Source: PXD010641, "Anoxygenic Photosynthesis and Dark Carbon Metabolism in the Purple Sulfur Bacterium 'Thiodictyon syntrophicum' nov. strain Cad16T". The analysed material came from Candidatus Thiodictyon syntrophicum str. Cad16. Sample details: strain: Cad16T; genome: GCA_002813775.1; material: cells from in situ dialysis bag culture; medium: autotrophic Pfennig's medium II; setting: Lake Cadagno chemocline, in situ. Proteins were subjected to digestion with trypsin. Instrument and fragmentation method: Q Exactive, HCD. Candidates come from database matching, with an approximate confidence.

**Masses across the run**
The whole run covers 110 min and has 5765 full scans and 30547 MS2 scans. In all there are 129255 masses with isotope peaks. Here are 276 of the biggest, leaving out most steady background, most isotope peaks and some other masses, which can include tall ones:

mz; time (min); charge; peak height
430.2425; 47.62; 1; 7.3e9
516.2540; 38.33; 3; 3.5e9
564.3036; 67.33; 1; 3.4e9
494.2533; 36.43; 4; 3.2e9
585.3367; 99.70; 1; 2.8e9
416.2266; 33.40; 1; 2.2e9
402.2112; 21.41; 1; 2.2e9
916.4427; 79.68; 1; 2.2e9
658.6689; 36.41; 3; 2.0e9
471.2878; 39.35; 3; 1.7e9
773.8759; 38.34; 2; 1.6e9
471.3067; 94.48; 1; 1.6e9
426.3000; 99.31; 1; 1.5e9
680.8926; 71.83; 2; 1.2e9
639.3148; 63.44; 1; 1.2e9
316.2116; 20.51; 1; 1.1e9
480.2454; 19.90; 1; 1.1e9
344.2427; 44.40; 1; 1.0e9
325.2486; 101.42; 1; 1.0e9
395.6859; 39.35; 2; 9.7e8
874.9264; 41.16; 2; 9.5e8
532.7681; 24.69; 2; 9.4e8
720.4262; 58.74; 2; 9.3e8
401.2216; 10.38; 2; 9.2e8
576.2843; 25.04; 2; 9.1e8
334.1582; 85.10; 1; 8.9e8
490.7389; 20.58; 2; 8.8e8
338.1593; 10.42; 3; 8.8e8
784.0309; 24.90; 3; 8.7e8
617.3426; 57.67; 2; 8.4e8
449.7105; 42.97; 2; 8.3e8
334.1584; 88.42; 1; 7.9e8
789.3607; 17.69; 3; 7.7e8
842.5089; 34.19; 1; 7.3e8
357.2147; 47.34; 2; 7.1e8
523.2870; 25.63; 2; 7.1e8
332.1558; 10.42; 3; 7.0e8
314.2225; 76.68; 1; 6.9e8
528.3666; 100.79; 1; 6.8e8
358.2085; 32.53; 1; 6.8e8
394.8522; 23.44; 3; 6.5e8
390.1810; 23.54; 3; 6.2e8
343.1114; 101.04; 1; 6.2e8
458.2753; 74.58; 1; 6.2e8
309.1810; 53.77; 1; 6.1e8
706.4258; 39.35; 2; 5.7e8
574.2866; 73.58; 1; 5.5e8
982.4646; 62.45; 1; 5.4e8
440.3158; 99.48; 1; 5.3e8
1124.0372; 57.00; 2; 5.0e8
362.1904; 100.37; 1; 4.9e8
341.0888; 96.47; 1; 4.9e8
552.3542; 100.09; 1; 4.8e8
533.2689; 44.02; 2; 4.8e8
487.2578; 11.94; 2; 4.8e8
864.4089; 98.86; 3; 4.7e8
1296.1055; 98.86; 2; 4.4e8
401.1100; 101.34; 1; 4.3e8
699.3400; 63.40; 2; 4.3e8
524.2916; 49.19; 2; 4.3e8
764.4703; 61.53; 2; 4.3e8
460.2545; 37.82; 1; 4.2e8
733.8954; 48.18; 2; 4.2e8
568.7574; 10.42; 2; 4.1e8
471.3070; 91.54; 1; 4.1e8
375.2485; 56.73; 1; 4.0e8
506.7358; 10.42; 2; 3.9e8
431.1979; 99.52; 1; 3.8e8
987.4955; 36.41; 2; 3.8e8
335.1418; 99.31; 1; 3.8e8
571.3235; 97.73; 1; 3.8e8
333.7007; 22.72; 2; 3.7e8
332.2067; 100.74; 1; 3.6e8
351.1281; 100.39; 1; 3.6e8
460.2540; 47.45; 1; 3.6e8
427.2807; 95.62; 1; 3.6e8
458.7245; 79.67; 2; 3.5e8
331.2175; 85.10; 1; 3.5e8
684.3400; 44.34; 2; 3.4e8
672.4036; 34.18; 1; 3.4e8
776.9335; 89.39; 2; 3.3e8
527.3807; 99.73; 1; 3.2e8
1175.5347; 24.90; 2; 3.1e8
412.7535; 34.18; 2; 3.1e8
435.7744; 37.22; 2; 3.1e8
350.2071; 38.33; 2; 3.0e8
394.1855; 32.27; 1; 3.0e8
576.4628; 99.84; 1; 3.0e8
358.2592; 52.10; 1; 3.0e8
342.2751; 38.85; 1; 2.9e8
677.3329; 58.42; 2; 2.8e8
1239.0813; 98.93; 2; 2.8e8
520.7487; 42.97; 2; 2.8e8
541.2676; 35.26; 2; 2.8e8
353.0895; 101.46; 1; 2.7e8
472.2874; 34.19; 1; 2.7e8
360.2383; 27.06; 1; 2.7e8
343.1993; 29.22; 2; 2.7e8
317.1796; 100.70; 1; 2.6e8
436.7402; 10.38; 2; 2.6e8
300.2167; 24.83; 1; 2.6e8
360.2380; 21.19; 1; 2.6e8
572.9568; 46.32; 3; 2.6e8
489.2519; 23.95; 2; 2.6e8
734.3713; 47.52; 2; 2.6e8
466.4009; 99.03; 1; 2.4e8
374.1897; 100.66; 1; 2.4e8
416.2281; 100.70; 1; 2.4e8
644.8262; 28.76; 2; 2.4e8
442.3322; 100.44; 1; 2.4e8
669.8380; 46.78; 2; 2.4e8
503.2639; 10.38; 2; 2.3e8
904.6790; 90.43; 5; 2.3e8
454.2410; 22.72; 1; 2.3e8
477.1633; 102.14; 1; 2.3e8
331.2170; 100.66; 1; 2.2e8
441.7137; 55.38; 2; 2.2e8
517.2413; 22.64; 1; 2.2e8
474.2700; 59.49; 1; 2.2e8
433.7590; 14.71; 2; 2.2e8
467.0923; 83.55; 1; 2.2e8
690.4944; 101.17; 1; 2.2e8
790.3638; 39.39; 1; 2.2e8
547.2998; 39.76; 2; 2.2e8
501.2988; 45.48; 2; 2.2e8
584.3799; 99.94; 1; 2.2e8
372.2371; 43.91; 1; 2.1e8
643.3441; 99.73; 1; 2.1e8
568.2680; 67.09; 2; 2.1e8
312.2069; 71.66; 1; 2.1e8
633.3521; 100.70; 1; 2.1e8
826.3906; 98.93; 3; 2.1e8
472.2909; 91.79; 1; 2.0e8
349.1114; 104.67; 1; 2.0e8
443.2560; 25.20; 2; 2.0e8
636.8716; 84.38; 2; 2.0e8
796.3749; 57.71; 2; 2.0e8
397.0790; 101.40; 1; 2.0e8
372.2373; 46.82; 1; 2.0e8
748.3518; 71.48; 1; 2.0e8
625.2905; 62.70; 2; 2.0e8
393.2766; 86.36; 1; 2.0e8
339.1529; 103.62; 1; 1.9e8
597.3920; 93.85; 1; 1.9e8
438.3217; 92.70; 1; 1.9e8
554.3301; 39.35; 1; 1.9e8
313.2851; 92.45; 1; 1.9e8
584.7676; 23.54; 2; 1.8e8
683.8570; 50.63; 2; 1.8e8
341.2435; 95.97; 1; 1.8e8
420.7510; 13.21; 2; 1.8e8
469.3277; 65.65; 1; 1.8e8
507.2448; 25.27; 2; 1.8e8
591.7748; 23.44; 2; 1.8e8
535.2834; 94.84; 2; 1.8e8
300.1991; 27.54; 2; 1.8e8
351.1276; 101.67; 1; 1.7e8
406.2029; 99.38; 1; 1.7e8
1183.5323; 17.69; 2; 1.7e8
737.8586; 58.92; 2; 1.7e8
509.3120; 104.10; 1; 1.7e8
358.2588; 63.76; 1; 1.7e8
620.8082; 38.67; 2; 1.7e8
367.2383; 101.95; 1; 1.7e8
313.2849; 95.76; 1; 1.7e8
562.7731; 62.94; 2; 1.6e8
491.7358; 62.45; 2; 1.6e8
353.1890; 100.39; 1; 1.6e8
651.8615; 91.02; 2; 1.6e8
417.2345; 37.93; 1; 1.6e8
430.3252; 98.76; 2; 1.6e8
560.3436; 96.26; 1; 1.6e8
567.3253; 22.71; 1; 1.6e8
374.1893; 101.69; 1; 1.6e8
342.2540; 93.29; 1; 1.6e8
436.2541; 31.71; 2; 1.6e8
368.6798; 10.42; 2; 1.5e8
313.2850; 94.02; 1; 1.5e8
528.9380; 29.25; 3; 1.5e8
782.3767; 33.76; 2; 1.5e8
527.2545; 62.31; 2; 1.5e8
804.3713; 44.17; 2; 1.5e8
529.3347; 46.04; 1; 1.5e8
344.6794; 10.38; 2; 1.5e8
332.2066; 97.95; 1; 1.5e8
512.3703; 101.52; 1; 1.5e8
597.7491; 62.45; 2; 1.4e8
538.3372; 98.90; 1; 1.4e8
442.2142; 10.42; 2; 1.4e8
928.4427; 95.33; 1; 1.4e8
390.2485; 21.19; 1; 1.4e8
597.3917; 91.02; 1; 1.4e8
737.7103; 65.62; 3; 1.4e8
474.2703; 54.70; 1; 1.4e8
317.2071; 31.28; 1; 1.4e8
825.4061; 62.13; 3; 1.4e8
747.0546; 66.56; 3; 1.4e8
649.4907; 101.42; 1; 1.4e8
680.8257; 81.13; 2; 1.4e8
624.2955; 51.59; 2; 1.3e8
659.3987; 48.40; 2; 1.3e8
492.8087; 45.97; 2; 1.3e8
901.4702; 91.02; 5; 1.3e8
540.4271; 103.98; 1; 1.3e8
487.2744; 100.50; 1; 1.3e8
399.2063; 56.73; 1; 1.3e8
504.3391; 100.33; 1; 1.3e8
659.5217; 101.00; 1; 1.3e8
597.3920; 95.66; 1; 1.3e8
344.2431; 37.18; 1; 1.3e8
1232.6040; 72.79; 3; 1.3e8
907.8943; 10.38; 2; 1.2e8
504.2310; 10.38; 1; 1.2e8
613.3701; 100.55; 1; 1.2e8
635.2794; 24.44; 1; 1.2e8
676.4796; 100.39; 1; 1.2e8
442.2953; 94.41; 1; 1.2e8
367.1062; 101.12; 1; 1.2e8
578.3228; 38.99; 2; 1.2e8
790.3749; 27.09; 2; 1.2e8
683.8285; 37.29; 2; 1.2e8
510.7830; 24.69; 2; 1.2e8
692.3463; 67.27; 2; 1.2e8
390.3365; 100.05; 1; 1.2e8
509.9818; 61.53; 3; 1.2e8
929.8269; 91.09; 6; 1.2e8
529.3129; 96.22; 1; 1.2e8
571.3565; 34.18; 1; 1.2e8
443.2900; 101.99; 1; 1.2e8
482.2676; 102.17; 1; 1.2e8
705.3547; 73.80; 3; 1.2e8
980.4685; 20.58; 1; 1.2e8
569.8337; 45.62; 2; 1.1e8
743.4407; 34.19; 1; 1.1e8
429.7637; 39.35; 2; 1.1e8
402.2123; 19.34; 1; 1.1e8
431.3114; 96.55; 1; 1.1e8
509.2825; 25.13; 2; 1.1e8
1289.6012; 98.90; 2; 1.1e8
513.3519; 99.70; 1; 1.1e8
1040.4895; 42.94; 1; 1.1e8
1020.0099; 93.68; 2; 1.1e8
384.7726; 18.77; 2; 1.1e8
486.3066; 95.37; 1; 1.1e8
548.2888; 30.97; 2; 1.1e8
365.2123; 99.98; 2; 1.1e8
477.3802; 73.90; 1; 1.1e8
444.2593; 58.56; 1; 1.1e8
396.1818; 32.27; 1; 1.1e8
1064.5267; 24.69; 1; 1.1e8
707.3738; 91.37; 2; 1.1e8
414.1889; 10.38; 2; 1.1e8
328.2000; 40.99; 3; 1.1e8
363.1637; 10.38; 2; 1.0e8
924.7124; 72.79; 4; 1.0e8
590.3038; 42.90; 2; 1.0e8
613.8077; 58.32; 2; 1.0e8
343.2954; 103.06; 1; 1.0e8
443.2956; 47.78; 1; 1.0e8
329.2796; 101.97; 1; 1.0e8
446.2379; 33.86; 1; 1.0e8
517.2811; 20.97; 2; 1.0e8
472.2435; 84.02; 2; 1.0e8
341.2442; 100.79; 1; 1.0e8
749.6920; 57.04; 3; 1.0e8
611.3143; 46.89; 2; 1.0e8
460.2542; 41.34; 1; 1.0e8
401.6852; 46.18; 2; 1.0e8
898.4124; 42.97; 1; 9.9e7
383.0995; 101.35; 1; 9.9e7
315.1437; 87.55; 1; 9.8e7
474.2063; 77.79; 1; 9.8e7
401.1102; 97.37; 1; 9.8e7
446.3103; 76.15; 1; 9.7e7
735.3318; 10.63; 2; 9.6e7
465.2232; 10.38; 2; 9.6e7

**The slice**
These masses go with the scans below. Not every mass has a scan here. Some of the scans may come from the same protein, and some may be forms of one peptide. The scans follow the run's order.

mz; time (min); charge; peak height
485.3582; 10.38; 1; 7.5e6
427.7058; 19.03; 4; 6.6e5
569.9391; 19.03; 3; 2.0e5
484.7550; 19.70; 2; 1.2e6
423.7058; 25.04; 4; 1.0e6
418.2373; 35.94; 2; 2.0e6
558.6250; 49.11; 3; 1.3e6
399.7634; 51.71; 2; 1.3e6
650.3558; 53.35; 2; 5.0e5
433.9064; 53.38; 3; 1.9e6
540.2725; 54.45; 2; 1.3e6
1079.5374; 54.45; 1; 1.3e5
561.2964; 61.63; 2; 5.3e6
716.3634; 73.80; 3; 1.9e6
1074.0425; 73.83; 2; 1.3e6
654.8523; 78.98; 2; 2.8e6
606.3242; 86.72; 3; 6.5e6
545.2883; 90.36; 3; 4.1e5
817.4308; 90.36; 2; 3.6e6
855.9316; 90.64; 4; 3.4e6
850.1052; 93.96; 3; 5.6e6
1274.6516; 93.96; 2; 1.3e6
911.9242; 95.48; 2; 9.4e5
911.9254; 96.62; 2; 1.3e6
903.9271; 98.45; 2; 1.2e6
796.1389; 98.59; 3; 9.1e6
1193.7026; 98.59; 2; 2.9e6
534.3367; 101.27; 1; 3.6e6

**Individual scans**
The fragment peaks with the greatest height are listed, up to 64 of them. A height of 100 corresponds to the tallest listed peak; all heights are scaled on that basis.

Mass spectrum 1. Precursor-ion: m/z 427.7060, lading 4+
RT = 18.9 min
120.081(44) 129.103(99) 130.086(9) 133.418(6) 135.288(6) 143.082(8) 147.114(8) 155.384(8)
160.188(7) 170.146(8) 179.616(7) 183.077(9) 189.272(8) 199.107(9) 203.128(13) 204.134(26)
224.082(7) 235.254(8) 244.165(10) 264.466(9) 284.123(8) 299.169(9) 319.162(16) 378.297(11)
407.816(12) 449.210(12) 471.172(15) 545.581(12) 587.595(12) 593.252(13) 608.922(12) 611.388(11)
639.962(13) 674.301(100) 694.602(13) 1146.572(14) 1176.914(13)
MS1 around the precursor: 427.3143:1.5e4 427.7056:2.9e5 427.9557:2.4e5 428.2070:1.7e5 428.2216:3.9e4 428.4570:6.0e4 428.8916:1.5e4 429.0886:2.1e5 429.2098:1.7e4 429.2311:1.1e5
Peaks accounted for:
147.114,y1
204.134,y2
319.162,y3
674.301,y6
129.103,y1-H2O
130.086,y1-NH3
284.123,internal-PDA
471.172,internal-PEED
120.081,immonium F
Possible sequences:
#1 M(ox)TRPDAAFKPEEDGK	good, 90%
From: Aconitate hydratase B (THSYN_10410, A0A2K8U8E1, Candidatus Thiodictyon)

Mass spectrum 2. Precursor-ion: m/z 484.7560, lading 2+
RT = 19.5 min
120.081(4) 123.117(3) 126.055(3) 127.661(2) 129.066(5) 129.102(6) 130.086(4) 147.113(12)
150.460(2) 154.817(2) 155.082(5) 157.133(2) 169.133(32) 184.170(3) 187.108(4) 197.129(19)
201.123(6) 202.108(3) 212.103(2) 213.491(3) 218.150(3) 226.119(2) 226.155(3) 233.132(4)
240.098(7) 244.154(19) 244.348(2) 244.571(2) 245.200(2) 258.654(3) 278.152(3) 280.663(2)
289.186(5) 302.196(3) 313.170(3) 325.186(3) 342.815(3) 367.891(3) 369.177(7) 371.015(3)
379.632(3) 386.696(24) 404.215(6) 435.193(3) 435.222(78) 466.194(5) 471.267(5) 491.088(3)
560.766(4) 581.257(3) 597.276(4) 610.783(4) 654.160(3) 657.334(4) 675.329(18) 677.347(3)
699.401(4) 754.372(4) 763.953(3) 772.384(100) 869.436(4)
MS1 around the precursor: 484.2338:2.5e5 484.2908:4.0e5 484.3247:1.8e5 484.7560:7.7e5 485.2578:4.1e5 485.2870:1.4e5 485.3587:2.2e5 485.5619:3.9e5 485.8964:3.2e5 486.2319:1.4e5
Peaks accounted for:
147.113,y1
218.150,y2
289.186,y3
404.215,y4
675.329,y7
772.384,y8
386.696,y8 2+
869.436,y9
435.222,y9 2+
197.129,b2
129.102,y1-H2O
130.086,y1-NH3
201.123,y2-NH3
754.372,y8-H2O
169.133,a2
155.082,internal-PG
369.177,internal-PGVD
581.257,internal-PPGVDD
Possible sequences:
#1 VPPGVDDAAK	firm, 99%
From: Aconitate hydratase B (THSYN_10410, A0A2K8U8E1, Candidatus Thiodictyon)

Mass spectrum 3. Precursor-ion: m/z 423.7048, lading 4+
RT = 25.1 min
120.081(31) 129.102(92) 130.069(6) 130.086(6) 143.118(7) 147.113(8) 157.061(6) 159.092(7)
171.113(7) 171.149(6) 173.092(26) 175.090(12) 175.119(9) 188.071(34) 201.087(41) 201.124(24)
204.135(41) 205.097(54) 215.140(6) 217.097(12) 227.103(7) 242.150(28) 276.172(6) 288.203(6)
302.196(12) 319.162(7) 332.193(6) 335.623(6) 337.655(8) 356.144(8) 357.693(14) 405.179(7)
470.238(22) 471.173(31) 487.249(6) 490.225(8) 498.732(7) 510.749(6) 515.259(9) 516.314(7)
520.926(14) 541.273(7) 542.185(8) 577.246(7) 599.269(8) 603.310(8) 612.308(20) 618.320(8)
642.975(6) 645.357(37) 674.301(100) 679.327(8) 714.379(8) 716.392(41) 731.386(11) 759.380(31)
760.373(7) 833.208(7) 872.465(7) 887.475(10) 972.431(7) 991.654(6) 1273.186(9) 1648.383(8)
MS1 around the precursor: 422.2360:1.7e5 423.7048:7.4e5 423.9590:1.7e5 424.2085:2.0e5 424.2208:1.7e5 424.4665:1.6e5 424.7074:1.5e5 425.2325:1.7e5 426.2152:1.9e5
Relative to scan 1, the neutral mass is about 16.00 Da lighter. Recurring here: that scan's y1, y2, y3 and y6.
Peaks accounted for:
147.113,y1
204.135,y2
319.162,y3
577.246,y5
674.301,y6
337.655,y6 2+
510.749,y9 2+
487.249,y13 3+
520.926,y14 3+
129.102,y1-H2O
130.086,y1-NH3
205.097,a2
356.144,internal-PEE
405.179,internal-DAAF
470.238,internal-TRPD
471.173,internal-PEED
120.081,immonium F
Possible sequences:
#1 MTRPDAAFKPEEDGK	good, 85%
#2 something else	speculative, 15%
From: Aconitate hydratase B (THSYN_10410, A0A2K8U8E1, Candidatus Thiodictyon)

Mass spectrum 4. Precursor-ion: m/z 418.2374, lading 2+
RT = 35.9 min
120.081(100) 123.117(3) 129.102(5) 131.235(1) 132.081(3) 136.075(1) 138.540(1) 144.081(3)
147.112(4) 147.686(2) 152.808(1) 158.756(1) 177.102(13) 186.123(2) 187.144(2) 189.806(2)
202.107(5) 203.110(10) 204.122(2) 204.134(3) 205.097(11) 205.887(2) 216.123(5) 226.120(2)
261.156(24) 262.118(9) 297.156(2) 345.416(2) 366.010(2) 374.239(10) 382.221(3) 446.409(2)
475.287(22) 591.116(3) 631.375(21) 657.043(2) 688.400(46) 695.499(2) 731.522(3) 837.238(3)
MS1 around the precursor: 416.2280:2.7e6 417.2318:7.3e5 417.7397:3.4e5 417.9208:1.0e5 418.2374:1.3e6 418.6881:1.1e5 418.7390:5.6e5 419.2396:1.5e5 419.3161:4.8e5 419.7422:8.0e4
Peaks accounted for:
147.112,y1
204.134,y2
261.156,y3
374.239,y4
475.287,y5
631.375,y7
688.400,y8
205.097,b2
262.118,b3
129.102,y1-H2O
186.123,y2-H2O
177.102,a2
120.081,immonium F
Possible sequences:
#1 FGGVTLGGK	firm, 99%
From: Aconitate hydratase B (THSYN_10410, A0A2K8U8E1, Candidatus Thiodictyon)

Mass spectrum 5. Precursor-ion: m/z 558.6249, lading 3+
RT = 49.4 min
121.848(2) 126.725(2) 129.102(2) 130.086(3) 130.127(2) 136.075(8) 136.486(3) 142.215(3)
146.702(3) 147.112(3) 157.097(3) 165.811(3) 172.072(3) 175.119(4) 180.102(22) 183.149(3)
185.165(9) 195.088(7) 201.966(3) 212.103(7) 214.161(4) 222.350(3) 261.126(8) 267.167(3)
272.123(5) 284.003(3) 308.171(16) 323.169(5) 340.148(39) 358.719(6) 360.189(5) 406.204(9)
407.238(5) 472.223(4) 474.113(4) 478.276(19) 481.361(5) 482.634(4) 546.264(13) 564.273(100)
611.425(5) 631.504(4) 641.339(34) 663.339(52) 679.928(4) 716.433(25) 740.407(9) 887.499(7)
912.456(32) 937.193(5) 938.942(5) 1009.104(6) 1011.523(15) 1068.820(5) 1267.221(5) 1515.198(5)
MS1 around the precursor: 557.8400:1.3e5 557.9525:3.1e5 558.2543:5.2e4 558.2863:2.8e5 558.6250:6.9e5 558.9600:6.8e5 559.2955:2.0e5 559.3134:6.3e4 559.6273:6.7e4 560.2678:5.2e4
Peaks accounted for:
175.119,y1
406.204,y4
564.273,y6
663.339,y7
195.088,b2
308.171,b3
407.238,b4
478.276,b5
641.339,b6
740.407,b7
912.456,b9
1011.523,b10
546.264,y6-H2O
323.169,y7-H2O 2+
129.102,internal-VG-CO
157.097,internal-VG
272.123,internal-VGD
136.075,immonium Y
Possible sequences:
#1 GHLVAYVGDVVGTGSSR	firm, 99%
From: Aconitate hydratase B (THSYN_10410, A0A2K8U8E1, Candidatus Thiodictyon)

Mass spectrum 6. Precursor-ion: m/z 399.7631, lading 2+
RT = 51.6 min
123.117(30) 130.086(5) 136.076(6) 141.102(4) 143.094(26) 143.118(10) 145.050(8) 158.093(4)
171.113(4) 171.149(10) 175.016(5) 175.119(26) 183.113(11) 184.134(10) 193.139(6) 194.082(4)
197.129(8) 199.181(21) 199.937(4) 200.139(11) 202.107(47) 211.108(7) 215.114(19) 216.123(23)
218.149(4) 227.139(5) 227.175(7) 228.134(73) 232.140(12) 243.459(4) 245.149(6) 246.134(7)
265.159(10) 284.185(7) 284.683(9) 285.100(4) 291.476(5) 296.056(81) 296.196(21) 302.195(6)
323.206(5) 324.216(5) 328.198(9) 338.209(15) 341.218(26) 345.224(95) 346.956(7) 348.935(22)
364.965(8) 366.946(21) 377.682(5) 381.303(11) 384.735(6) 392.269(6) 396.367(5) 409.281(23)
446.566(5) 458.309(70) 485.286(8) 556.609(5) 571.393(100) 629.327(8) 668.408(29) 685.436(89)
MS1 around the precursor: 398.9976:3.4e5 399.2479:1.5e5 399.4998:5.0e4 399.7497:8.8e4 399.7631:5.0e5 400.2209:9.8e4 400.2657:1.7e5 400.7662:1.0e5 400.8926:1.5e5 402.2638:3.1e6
Peaks accounted for:
175.119,y1
232.140,y2
345.224,y3
458.309,y4
571.393,y5
685.436,y6
228.134,b2
341.218,b3
158.093,y1-NH3
215.114,y2-NH3
328.198,y3-NH3
668.408,y6-NH3
211.108,b2-NH3
323.206,b3-H2O
200.139,a2
143.118,internal-IG-CO
171.113,internal-IG
199.181,internal-LI-CO
227.175,internal-LI
Possible sequences:
#1 INLIIGR	firm, 98%
From: Aconitate hydratase B (THSYN_10410, A0A2K8U8E1, Candidatus Thiodictyon)

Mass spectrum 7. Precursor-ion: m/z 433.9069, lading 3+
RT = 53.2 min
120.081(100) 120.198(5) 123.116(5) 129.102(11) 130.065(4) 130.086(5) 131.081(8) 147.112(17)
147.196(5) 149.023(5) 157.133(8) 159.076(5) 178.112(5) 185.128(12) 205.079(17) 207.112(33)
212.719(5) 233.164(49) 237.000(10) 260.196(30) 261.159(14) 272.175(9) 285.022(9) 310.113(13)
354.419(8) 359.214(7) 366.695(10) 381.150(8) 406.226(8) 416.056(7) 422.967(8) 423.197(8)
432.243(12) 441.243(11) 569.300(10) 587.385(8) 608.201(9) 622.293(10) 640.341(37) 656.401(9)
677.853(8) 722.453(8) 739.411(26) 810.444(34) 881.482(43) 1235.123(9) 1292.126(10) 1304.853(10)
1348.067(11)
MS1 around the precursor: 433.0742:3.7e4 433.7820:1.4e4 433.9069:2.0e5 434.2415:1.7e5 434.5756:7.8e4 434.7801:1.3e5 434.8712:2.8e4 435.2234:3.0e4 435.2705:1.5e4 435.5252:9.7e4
Peaks accounted for:
147.112,y1
260.196,y2
432.243,y4
569.300,y5
640.341,y6
739.411,y7
810.444,y8
881.482,y9
441.243,y9 2+
159.076,b2
129.102,y1-H2O
130.086,y1-NH3
131.081,a2
157.133,internal-LA-CO
185.128,internal-LA
233.164,internal-FL-CO
261.159,internal-FL
310.113,internal-HGD
381.150,internal-AHGD
423.197,internal-HGDL
120.081,immonium F
Possible sequences:
#1 ASFLAAVAHGDLK	firm, 99%
From: Aconitate hydratase B (THSYN_10410, A0A2K8U8E1, Candidatus Thiodictyon)

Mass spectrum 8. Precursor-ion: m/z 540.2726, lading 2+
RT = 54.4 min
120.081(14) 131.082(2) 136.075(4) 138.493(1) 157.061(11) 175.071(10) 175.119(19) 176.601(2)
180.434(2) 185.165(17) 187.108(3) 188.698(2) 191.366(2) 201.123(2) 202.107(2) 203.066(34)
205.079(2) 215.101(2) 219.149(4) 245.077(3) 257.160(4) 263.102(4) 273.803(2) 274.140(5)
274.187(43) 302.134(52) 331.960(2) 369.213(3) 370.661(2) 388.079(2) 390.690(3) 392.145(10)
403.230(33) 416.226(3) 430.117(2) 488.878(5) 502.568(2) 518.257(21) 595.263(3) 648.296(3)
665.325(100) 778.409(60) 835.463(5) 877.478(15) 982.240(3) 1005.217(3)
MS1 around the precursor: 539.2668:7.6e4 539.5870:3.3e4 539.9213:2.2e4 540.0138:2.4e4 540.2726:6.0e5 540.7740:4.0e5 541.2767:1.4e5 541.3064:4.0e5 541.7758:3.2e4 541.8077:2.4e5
Peaks accounted for:
175.119,y1
274.187,y2
403.230,y3
518.257,y4
665.325,y5
778.409,y6
877.478,y7
203.066,b2
302.134,b3
257.160,y2-NH3
648.296,y5-NH3
175.071,a2
274.140,a3
187.108,internal-DV-CO
215.101,internal-DV
245.077,internal-DE
263.102,internal-FD
392.145,internal-FDE
120.081,immonium F
Possible sequences:
#1 SDVIFDEVR	firm, 99%
From: Aconitate hydratase B (THSYN_10410, A0A2K8U8E1, Candidatus Thiodictyon)

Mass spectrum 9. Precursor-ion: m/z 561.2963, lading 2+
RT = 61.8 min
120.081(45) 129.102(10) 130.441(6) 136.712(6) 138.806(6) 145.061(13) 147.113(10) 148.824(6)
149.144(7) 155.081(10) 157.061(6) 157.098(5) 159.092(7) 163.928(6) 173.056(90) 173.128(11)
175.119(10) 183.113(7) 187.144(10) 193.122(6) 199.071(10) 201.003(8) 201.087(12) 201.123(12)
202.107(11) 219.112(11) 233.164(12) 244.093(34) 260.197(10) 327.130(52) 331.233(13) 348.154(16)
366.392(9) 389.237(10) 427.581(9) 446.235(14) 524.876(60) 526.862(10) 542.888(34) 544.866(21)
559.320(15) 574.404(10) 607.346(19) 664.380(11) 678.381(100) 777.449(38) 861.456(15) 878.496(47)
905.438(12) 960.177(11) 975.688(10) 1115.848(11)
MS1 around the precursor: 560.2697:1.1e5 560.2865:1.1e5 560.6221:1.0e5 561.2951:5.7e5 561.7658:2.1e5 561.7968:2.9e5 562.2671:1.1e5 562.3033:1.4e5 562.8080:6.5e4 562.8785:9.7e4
Peaks accounted for:
147.113,y1
260.197,y2
331.233,y3
607.346,y5
678.381,y6
777.449,y7
878.496,y8
173.056,b2
244.093,b3
129.102,y1-H2O
327.130,b4-H2O
145.061,a2
173.128,internal-TV-CO
183.113,internal-TV-H2O
201.087,internal-AE
201.123,internal-TV
219.112,internal-FA
348.154,internal-AEF
120.081,immonium F
Possible sequences:
#1 DGATVAEFALK	firm, 99%
From: Aconitate hydratase B (THSYN_10410, A0A2K8U8E1, Candidatus Thiodictyon)

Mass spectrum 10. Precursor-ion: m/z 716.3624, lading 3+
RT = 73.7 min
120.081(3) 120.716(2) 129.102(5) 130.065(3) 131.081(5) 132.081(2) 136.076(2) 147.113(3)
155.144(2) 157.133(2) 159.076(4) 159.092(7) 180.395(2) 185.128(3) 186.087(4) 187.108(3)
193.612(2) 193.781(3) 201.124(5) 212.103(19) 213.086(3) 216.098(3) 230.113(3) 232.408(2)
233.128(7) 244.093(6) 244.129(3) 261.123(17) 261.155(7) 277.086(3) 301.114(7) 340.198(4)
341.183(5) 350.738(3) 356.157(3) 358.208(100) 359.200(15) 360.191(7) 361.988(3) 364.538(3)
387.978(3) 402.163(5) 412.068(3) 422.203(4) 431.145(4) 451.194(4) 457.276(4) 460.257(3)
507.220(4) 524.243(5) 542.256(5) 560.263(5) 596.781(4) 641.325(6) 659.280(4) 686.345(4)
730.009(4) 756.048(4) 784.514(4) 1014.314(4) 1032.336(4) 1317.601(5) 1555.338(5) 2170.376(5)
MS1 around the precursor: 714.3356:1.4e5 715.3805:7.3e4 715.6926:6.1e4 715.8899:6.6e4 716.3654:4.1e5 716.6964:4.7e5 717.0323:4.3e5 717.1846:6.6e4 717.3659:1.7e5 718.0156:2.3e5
Peaks accounted for:
147.113,y1
261.155,y2
131.081,y2 2+
358.208,y3
457.276,y4
359.200,y6 2+
159.076,b2
560.263,b6
1317.601,b13
129.102,y1-H2O
244.129,y2-NH3
340.198,y3-H2O
341.183,y3-NH3
356.157,b4-H2O
542.256,b6-H2O
641.325,b7-H2O
186.087,internal-GQ
187.108,internal-SV
212.103,internal-PN
216.098,internal-TN
230.113,internal-ATG
233.128,internal-PY-CO
244.093,internal-QD
261.123,internal-PY
301.114,internal-GQD
360.191,internal-PYV
402.163,internal-TGQD
136.076,immonium Y
159.092,immonium W
Possible sequences:
#1 SATNSVVWATGQDIPYVPNK	good, 90%
From: Aconitate hydratase B (THSYN_10410, A0A2K8U8E1, Candidatus Thiodictyon)

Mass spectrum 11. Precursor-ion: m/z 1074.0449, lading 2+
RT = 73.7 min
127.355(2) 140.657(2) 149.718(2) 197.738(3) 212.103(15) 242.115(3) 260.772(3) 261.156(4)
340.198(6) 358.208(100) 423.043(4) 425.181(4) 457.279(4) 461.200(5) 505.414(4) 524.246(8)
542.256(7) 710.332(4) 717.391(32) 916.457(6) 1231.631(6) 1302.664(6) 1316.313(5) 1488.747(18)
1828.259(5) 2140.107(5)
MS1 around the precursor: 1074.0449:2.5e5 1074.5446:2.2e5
Same neutral mass as scan 10, at another charge and at about the same time. Recurring here: that scan's y2, y3 and y4.
Peaks accounted for:
261.156,y2
358.208,y3
457.279,y4
717.391,y6
1231.631,y11
1302.664,y12
1488.747,y13
461.200,b5
916.457,b9
340.198,y3-H2O
242.115,b3-H2O
542.256,b6-H2O
212.103,internal-PN
Possible sequences:
#1 SATNSVVWATGQDIPYVPNK	good, 90%
From: Aconitate hydratase B (THSYN_10410, A0A2K8U8E1, Candidatus Thiodictyon)

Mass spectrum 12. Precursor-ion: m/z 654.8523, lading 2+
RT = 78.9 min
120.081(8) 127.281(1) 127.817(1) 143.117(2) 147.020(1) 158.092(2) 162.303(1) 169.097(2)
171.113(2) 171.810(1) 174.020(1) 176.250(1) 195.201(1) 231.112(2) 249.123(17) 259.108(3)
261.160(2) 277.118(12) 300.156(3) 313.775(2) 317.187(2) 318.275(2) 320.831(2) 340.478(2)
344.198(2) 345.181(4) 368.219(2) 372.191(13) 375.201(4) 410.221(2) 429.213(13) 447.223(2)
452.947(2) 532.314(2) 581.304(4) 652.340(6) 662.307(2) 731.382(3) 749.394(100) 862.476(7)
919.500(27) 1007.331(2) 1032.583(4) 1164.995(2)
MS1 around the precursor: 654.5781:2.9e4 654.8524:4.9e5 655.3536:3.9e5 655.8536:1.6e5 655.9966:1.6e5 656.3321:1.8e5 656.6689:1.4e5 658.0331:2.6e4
Peaks accounted for:
581.304,y5
652.340,y6
749.394,y7
375.201,y7 2+
862.476,y8
919.500,y9
1032.583,y10
277.118,b2
447.223,b4
158.092,y1-NH3
731.382,y7-H2O
259.108,b2-H2O
372.191,b3-H2O
429.213,b4-H2O
249.123,a2
143.117,internal-LG-CO
169.097,internal-PA
171.113,internal-LG
261.160,internal-FL
120.081,immonium F
Possible sequences:
#1 EFLGLPAATSFR	firm, 99%
From: Aconitate hydratase B (THSYN_10410, A0A2K8U8E1, Candidatus Thiodictyon)

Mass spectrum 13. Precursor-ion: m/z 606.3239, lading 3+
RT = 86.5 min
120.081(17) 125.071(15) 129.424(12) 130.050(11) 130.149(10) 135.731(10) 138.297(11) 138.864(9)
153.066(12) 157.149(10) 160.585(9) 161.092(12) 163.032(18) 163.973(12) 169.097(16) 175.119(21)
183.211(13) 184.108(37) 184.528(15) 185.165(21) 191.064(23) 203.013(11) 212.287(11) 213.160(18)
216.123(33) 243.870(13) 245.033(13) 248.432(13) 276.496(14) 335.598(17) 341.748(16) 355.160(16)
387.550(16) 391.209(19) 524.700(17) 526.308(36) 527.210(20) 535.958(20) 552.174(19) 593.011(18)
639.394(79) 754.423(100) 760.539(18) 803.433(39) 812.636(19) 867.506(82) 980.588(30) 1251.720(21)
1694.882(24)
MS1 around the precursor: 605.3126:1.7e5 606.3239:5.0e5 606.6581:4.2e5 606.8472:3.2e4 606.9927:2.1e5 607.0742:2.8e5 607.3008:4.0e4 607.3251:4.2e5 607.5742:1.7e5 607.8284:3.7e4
Peaks accounted for:
175.119,y1
526.308,y4
639.394,y5
754.423,y6
867.506,y7
980.588,y8
803.433,y15 2+
535.958,y15 3+
184.108,a2
169.097,internal-PA
185.165,internal-VL-CO
213.160,internal-VL
355.160,internal-PAGE
527.210,internal-PAGEGD
Possible sequences:
#1 NPPAGEGDVLLDLLTHR	firm, 99%
From: Aconitate hydratase B (THSYN_10410, A0A2K8U8E1, Candidatus Thiodictyon)

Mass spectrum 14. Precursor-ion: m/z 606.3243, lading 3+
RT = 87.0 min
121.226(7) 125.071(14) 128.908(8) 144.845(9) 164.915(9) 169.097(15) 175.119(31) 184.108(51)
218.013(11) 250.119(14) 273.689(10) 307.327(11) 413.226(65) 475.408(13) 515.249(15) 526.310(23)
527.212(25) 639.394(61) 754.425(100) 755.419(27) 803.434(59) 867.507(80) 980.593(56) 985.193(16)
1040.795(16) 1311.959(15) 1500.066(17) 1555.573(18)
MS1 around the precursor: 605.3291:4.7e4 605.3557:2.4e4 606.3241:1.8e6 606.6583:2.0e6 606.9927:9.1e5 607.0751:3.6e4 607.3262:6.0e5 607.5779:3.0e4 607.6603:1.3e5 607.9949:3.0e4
The same precursor as scan 13. Shared peaks include scan 13's y1, y4, y5, y6, y7, y8 and y15 2+.
Peaks accounted for:
175.119,y1
413.226,y3
526.310,y4
639.394,y5
754.425,y6
867.507,y7
980.593,y8
803.434,y15 2+
184.108,a2
169.097,internal-PA
527.212,internal-PAGEGD
Possible sequences:
#1 NPPAGEGDVLLDLLTHR	firm, 99%
From: Aconitate hydratase B (THSYN_10410, A0A2K8U8E1, Candidatus Thiodictyon)

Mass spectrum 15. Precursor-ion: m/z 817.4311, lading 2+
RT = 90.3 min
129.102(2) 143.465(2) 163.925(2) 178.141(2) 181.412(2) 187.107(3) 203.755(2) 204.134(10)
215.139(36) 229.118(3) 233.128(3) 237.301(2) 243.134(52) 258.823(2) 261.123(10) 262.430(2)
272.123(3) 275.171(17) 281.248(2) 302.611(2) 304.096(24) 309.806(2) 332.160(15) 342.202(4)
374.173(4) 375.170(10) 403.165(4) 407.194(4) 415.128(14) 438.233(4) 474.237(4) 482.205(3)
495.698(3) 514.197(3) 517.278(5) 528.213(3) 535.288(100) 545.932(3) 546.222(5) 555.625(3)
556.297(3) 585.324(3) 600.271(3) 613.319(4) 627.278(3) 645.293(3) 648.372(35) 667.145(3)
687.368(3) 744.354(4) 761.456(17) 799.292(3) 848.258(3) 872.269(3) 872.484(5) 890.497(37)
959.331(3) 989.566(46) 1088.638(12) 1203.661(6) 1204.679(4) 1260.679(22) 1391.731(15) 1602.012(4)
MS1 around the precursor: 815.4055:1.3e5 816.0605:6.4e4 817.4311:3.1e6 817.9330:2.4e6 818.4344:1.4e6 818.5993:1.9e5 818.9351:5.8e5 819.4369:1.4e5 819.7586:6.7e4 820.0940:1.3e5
Peaks accounted for:
204.134,y2
275.171,y3
438.233,y4
535.288,y5
648.372,y6
761.456,y7
890.497,y8
989.566,y9
1088.638,y10
1203.661,y11
1260.679,y12
1391.731,y13
243.134,b2
374.173,b3
546.222,b5
645.293,b6
744.354,b7
129.102,y1-H2O
187.107,y2-NH3
872.484,y8-H2O
528.213,b5-H2O
627.278,b6-H2O
215.139,a2
229.118,internal-VE
233.128,internal-PY-CO
261.123,internal-PY
272.123,internal-GDV
304.096,internal-MGD
332.160,internal-PYA
342.202,internal-VEI
403.165,internal-MGDV
Possible sequences:
#1 LEMGDVVEILPYAGK	firm, 99%
From: Aconitate hydratase B (THSYN_10410, A0A2K8U8E1, Candidatus Thiodictyon)

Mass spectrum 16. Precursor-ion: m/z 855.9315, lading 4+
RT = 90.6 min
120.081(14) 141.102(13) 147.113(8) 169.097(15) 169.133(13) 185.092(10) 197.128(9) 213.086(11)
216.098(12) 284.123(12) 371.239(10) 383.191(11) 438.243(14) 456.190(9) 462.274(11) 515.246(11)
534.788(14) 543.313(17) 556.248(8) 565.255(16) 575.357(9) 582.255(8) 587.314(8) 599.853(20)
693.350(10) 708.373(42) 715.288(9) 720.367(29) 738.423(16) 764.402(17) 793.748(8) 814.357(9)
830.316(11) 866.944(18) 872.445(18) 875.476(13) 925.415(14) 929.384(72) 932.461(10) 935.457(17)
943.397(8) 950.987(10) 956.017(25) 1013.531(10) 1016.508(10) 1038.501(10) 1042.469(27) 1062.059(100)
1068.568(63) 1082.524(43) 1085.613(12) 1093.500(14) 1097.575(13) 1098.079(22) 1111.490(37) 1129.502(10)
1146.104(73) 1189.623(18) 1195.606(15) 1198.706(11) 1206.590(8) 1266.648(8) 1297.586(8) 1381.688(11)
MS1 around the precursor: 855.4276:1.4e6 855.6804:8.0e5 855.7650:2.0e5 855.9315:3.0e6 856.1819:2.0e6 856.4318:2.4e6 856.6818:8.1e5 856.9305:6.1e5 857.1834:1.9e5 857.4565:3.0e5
Peaks accounted for:
147.113,y1
462.274,y4
575.357,y5
738.423,y6
875.476,y7
438.243,y7 2+
1085.613,y9
543.313,y9 2+
1198.706,y10
599.853,y10 2+
956.017,y16 2+
1013.531,y17 2+
1062.059,y18 2+
708.373,y18 3+
1097.575,y19 2+
1146.104,y20 2+
764.402,y20 3+
1189.623,y21 2+
197.128,b2
383.191,b4
814.357,b8
929.384,b9
1042.469,b10
1129.502,b11
1297.586,b13
1111.490,b21 2+
169.133,a2
141.102,internal-PA-CO
169.097,internal-PA
185.092,internal-SP
213.086,internal-PD
216.098,internal-TN
284.123,internal-PGE
1098.079,y19 2+ iso1
Possible sequences:
#1 VPGETNTDDLSPAPDAWSRPDIPLHYLAMLK via the M+1 peak	firm, 98%
From: Aconitate hydratase B (THSYN_10410, A0A2K8U8E1, Candidatus Thiodictyon)

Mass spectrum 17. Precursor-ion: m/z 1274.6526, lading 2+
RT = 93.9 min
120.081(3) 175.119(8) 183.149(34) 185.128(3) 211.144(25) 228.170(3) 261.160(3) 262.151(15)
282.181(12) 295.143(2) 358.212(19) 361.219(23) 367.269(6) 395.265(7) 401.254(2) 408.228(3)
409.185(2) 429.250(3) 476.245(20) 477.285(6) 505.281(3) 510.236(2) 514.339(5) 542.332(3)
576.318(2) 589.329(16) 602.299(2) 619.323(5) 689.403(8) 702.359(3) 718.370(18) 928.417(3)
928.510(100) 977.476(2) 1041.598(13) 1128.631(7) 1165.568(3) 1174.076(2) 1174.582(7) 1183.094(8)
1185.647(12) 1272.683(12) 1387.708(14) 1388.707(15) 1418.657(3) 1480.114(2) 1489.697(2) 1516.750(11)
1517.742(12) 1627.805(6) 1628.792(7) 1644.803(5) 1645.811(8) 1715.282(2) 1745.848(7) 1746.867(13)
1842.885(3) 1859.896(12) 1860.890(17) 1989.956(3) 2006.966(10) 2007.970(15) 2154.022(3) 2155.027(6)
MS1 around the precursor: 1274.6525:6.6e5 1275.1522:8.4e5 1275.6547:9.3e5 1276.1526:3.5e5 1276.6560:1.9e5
Peaks accounted for:
175.119,y1
262.151,y2
361.219,y3
476.245,y4
589.329,y5
718.370,y6
928.510,y8
1041.598,y9
1128.631,y10
1185.647,y11
1272.683,y12
1387.708,y13
1516.750,y14
1644.803,y15
1745.848,y16
1859.896,y17
2006.966,y18
2154.022,y19
185.128,b2
282.181,b3
395.265,b4
542.332,b5
689.403,b6
1842.885,y17-NH3
1989.956,y18-NH3
1174.076,y21-NH3 2+
1489.697,b14-H2O
367.269,a4
514.339,a5
183.149,internal-PI-CO
211.144,internal-PI
261.160,internal-IF
295.143,internal-FF
358.212,internal-PIF
408.228,internal-IFF
409.185,internal-FFN
429.250,internal-APIF
505.281,internal-PIFF
510.236,internal-FFNT
619.323,internal-PIFFN
120.081,immonium F
1388.707,y13 iso1
1517.742,y14 iso1
1645.811,y15 iso1
1746.867,y16 iso1
1860.890,y17 iso1
2007.970,y18 iso1
2155.027,y19 iso1
Possible sequences:
#1 IAPIFFNTQEDSGSLPIELDVSR	firm, 99%
From: Aconitate hydratase B (THSYN_10410, A0A2K8U8E1, Candidatus Thiodictyon)

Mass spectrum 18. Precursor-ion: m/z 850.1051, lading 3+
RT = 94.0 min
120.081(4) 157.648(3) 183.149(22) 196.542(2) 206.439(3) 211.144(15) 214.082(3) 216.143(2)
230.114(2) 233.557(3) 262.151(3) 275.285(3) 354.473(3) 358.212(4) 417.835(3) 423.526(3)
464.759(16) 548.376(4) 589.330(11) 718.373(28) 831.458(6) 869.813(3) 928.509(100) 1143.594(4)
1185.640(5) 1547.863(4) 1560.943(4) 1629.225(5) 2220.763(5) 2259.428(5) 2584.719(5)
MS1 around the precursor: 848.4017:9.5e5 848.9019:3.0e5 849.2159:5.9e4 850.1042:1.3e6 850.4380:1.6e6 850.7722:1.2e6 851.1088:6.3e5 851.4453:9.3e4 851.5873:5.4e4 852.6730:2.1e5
The same neutral mass as scan 17, at another charge and at about the same time. Recurring here: that scan's y2, y5, y6, y8 and y11.
Peaks accounted for:
262.151,y2
589.330,y5
718.373,y6
831.458,y7
928.509,y8
464.759,y8 2+
1185.640,y11
230.114,y4-NH3 2+
1143.594,b10-H2O
183.149,internal-PI-CO
211.144,internal-PI
358.212,internal-PIF
120.081,immonium F
Possible sequences:
#1 IAPIFFNTQEDSGSLPIELDVSR	good, 90%
From: Aconitate hydratase B (THSYN_10410, A0A2K8U8E1, Candidatus Thiodictyon)

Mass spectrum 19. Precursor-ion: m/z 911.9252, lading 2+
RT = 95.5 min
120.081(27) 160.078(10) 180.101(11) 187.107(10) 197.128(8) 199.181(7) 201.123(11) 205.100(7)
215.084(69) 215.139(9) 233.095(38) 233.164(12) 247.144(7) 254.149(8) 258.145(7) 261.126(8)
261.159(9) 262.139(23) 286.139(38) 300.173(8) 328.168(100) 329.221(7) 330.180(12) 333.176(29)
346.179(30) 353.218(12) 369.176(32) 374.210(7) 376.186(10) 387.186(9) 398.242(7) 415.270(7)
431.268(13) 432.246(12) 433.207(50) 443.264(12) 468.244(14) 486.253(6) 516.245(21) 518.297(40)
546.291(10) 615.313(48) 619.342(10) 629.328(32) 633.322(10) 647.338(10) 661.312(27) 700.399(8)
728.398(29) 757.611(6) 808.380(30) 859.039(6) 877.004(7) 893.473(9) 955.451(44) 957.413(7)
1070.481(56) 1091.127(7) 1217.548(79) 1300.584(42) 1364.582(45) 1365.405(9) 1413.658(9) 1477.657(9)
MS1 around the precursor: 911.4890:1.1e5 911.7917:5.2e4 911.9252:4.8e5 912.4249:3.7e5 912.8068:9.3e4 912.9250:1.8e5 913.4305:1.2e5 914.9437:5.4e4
Peaks accounted for:
262.139,y2
333.176,y3
432.246,y4
661.312,y6
808.380,y7
955.451,y8
1070.481,y9
1217.548,y10
1364.582,y11
1477.657,y12
233.095,b2
346.179,b3
1300.584,y11-CH4SO
1413.658,y12-CH4SO
215.084,b2-H2O
328.168,b3-H2O
205.100,a2
197.128,internal-TL-H2O
215.139,internal-TL
261.126,internal-LM(ox)
286.139,internal-DVA
374.210,internal-LLM(ox)
120.081,immonium F
Possible sequences:
#1 MTLLM(ox)FDFFNDVADK	firm, 99%
From: Aconitate hydratase B (THSYN_10410, A0A2K8U8E1, Candidatus Thiodictyon)

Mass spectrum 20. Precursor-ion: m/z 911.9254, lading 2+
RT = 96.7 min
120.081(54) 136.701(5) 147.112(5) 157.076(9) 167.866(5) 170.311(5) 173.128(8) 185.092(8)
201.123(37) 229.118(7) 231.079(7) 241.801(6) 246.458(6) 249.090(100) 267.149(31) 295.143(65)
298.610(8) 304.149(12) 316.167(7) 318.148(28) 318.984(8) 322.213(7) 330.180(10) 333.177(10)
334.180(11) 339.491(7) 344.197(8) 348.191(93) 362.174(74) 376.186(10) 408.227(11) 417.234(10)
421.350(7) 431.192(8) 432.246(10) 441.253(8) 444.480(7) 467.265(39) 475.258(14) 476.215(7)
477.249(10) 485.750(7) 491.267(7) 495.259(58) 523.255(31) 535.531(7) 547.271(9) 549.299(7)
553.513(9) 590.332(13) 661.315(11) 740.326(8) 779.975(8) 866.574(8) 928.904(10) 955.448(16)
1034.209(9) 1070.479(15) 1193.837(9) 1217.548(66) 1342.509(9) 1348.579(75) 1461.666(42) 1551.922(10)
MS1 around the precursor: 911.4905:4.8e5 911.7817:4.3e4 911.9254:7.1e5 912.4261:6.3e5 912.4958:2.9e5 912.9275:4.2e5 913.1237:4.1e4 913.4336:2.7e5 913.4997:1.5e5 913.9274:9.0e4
Same precursor as scan 19. A modification may sit on another residue here, which would move the fragments between the two sites. Recurring here: that scan's y3, y4, y6, y8, y9 and y10.
Peaks accounted for:
147.112,y1
333.177,y3
432.246,y4
547.271,y5
661.315,y6
955.448,y8
1070.479,y9
1217.548,y10
1348.579,y11
1461.666,y12
249.090,b2
362.174,b3
475.258,b4
185.092,b2-CH4SO
231.079,b2-H2O
334.180,a3
267.149,internal-FF-CO
295.143,internal-FF
476.215,internal-FNDV
120.081,immonium F
Possible sequences:
#1 M(ox)TLLMFDFFNDVADK	firm, 99%
From: Aconitate hydratase B (THSYN_10410, A0A2K8U8E1, Candidatus Thiodictyon)

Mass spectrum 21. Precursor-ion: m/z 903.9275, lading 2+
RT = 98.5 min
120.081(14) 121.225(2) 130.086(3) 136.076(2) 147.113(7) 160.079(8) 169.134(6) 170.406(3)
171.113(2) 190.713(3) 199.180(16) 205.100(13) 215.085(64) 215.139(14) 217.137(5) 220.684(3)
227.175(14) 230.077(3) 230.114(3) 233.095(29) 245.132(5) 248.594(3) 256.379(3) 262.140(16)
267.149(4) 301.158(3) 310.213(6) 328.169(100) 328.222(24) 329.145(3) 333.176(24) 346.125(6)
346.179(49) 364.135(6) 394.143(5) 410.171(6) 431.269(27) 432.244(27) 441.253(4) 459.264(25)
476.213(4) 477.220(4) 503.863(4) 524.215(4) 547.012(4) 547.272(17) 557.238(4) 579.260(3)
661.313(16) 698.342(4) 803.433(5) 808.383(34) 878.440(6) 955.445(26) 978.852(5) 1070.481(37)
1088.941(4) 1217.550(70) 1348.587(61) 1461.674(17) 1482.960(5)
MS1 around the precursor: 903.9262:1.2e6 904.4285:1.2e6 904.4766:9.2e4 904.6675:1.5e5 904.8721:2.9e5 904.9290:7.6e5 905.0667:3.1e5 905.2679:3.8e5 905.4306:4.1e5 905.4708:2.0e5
Compared with scan 19, the neutral mass is about 16.00 Da lighter. The peaks in common include scan 19's y2, y3, y4, y6, y7, y8, y9 and y10. Shifted by that mass: scan 19's y11 to 1348.587, y12 to 1461.674.
Peaks accounted for:
147.113,y1
262.140,y2
333.176,y3
432.244,y4
547.272,y5
661.313,y6
808.383,y7
955.445,y8
1070.481,y9
1217.550,y10
1348.587,y11
1461.674,y12
233.095,b2
346.179,b3
459.264,b4
130.086,y1-NH3
215.085,b2-H2O
328.169,b3-H2O
441.253,b4-H2O
205.100,a2
431.269,a4
171.113,internal-VA
199.180,internal-LL-CO
215.139,internal-TL
217.137,internal-LM-CO
227.175,internal-LL
230.077,internal-ND
245.132,internal-LM
310.213,internal-TLL-H2O
328.222,internal-TLL
329.145,internal-NDV
394.143,internal-MFD
410.171,internal-FDF
476.213,internal-FNDV
524.215,internal-DFFN
557.238,internal-FDFF
120.081,immonium F
Possible sequences:
#1 MTLLMFDFFNDVADK	firm, 99%
From: Aconitate hydratase B (THSYN_10410, A0A2K8U8E1, Candidatus Thiodictyon)

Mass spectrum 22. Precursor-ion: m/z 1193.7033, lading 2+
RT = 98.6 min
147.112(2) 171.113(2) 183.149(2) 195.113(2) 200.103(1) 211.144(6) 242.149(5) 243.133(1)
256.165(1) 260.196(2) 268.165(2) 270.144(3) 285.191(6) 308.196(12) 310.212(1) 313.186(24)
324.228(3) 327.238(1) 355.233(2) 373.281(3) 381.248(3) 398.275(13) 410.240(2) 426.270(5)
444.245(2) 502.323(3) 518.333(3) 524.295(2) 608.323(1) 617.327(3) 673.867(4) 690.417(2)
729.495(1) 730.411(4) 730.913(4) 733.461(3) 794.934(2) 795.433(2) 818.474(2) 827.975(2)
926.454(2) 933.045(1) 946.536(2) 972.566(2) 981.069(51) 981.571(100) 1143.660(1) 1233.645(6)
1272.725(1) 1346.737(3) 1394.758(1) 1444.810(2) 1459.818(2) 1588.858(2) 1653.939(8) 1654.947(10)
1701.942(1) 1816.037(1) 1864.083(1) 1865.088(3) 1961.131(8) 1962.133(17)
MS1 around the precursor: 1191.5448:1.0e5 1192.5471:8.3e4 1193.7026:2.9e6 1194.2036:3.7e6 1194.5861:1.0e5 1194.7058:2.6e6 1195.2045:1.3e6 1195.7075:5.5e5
Peaks accounted for:
147.112,y1
260.196,y2
373.281,y3
502.323,y4
1143.660,y10
1653.939,y15
1864.083,y17
1961.131,y18
981.069,y18 2+
256.165,b3
313.186,b4
426.270,b5
733.461,b8
818.474,y15-H2O 2+
285.191,a4
398.275,a5
242.149,internal-ALG
268.165,internal-GIP
308.196,internal-IPP
324.228,internal-LPL
355.233,internal-ALGI
381.248,internal-LGIP
518.333,internal-PPLPL
981.571,y18 2+ iso1
1654.947,y15 iso1
1962.133,y18 iso1
Possible sequences:
#1 AALGIPPLPLTAQQTADLIELIK	good, 90%
From: Aconitate hydratase B (THSYN_10410, A0A2K8U8E1, Candidatus Thiodictyon)

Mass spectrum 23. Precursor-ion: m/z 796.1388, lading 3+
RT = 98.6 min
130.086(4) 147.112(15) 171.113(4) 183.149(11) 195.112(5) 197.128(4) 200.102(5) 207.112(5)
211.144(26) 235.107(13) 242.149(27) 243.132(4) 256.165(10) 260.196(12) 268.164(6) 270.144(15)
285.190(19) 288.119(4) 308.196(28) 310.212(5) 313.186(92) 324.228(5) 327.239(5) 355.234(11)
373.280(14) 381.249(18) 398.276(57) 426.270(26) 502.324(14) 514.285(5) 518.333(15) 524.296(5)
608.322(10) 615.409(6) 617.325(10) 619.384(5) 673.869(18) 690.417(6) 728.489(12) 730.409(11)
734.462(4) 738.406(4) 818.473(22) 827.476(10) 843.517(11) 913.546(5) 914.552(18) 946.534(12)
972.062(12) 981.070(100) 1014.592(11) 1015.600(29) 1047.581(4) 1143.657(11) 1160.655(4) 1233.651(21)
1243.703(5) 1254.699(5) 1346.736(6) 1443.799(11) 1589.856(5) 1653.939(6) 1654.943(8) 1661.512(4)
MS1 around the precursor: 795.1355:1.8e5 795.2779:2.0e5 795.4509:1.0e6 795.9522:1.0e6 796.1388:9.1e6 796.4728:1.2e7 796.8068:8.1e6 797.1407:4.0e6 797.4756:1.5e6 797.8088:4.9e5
Same neutral mass as scan 22, in a different charge state and at about the same time. The peaks in common include scan 22's b5, y1, y2, y3, y4, y10, y15 and y18 2+.
Peaks accounted for:
147.112,y1
260.196,y2
373.280,y3
502.324,y4
615.409,y5
728.489,y6
843.517,y7
914.552,y8
1015.600,y9
1143.657,y10
1443.799,y13
1653.939,y15
827.476,y15 2+
981.070,y18 2+
256.165,b3
313.186,b4
426.270,b5
130.086,y1-NH3
1254.699,y11-NH3
818.473,y15-H2O 2+
972.062,y18-H2O 2+
285.190,a4
398.276,a5
171.113,internal-LG
183.149,internal-IP-CO
195.112,internal-PP
200.102,internal-AQ
211.144,internal-IP
242.149,internal-ALG
243.132,internal-IE
268.164,internal-GIP
288.119,internal-TAD
308.196,internal-IPP
324.228,internal-LPL
355.234,internal-ALGI
381.249,internal-LGIP
518.333,internal-PPLPL
619.384,internal-PPLPLT
1654.943,y15 iso1
Possible sequences:
#1 AALGIPPLPLTAQQTADLIELIK	firm, 99%
From: Aconitate hydratase B (THSYN_10410, A0A2K8U8E1, Candidatus Thiodictyon)

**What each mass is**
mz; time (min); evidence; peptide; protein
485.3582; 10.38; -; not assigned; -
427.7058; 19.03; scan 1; M(ox)TRPDAAFKPEEDGK; Aconitate hydratase B (A0A2K8U8E1)
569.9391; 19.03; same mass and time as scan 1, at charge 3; M(ox)TRPDAAFKPEEDGK; Aconitate hydratase B (A0A2K8U8E1)
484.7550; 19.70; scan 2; VPPGVDDAAK; Aconitate hydratase B (A0A2K8U8E1)
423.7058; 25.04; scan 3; MTRPDAAFKPEEDGK; Aconitate hydratase B (A0A2K8U8E1)
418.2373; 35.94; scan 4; FGGVTLGGK; Aconitate hydratase B (A0A2K8U8E1)
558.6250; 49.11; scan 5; GHLVAYVGDVVGTGSSR; Aconitate hydratase B (A0A2K8U8E1)
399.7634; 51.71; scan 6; INLIIGR; Aconitate hydratase B (A0A2K8U8E1)
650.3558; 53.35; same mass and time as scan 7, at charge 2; ASFLAAVAHGDLK; Aconitate hydratase B (A0A2K8U8E1)
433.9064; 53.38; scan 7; ASFLAAVAHGDLK; Aconitate hydratase B (A0A2K8U8E1)
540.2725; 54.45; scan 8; SDVIFDEVR; Aconitate hydratase B (A0A2K8U8E1)
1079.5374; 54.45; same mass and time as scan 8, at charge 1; SDVIFDEVR; Aconitate hydratase B (A0A2K8U8E1)
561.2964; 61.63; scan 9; DGATVAEFALK; Aconitate hydratase B (A0A2K8U8E1)
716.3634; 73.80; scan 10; SATNSVVWATGQDIPYVPNK; Aconitate hydratase B (A0A2K8U8E1)
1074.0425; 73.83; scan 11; SATNSVVWATGQDIPYVPNK; Aconitate hydratase B (A0A2K8U8E1)
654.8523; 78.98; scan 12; EFLGLPAATSFR; Aconitate hydratase B (A0A2K8U8E1)
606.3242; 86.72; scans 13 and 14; NPPAGEGDVLLDLLTHR; Aconitate hydratase B (A0A2K8U8E1)
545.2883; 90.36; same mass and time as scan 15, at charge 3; LEMGDVVEILPYAGK; Aconitate hydratase B (A0A2K8U8E1)
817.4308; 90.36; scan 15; LEMGDVVEILPYAGK; Aconitate hydratase B (A0A2K8U8E1)
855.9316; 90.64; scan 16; VPGETNTDDLSPAPDAWSRPDIPLHYLAMLK via the M+1 peak; Aconitate hydratase B (A0A2K8U8E1)
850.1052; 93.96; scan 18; IAPIFFNTQEDSGSLPIELDVSR; Aconitate hydratase B (A0A2K8U8E1)
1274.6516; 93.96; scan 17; IAPIFFNTQEDSGSLPIELDVSR; Aconitate hydratase B (A0A2K8U8E1)
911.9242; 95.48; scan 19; MTLLM(ox)FDFFNDVADK; Aconitate hydratase B (A0A2K8U8E1)
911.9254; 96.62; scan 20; M(ox)TLLMFDFFNDVADK; Aconitate hydratase B (A0A2K8U8E1)
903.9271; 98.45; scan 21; MTLLMFDFFNDVADK; Aconitate hydratase B (A0A2K8U8E1)
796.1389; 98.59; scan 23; AALGIPPLPLTAQQTADLIELIK; Aconitate hydratase B (A0A2K8U8E1)
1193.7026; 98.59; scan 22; AALGIPPLPLTAQQTADLIELIK; Aconitate hydratase B (A0A2K8U8E1)
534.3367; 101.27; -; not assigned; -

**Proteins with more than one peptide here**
- Scans 1, 2, 3, 4, 5, 6, 7, 8, 9, 10, 11, 12, 13, 14, 15, 16, 17, 18, 19, 20, 21, 22 and 23: 16 peptides of Aconitate hydratase B (THSYN_10410, A0A2K8U8E1, Candidatus Thiodictyon). These scans cover residues 13-62, 65-77, 121-135, 173-218, 232-248, 250-269, 271-317, 321-340, 345-351 and 359-370 of its 862 residues.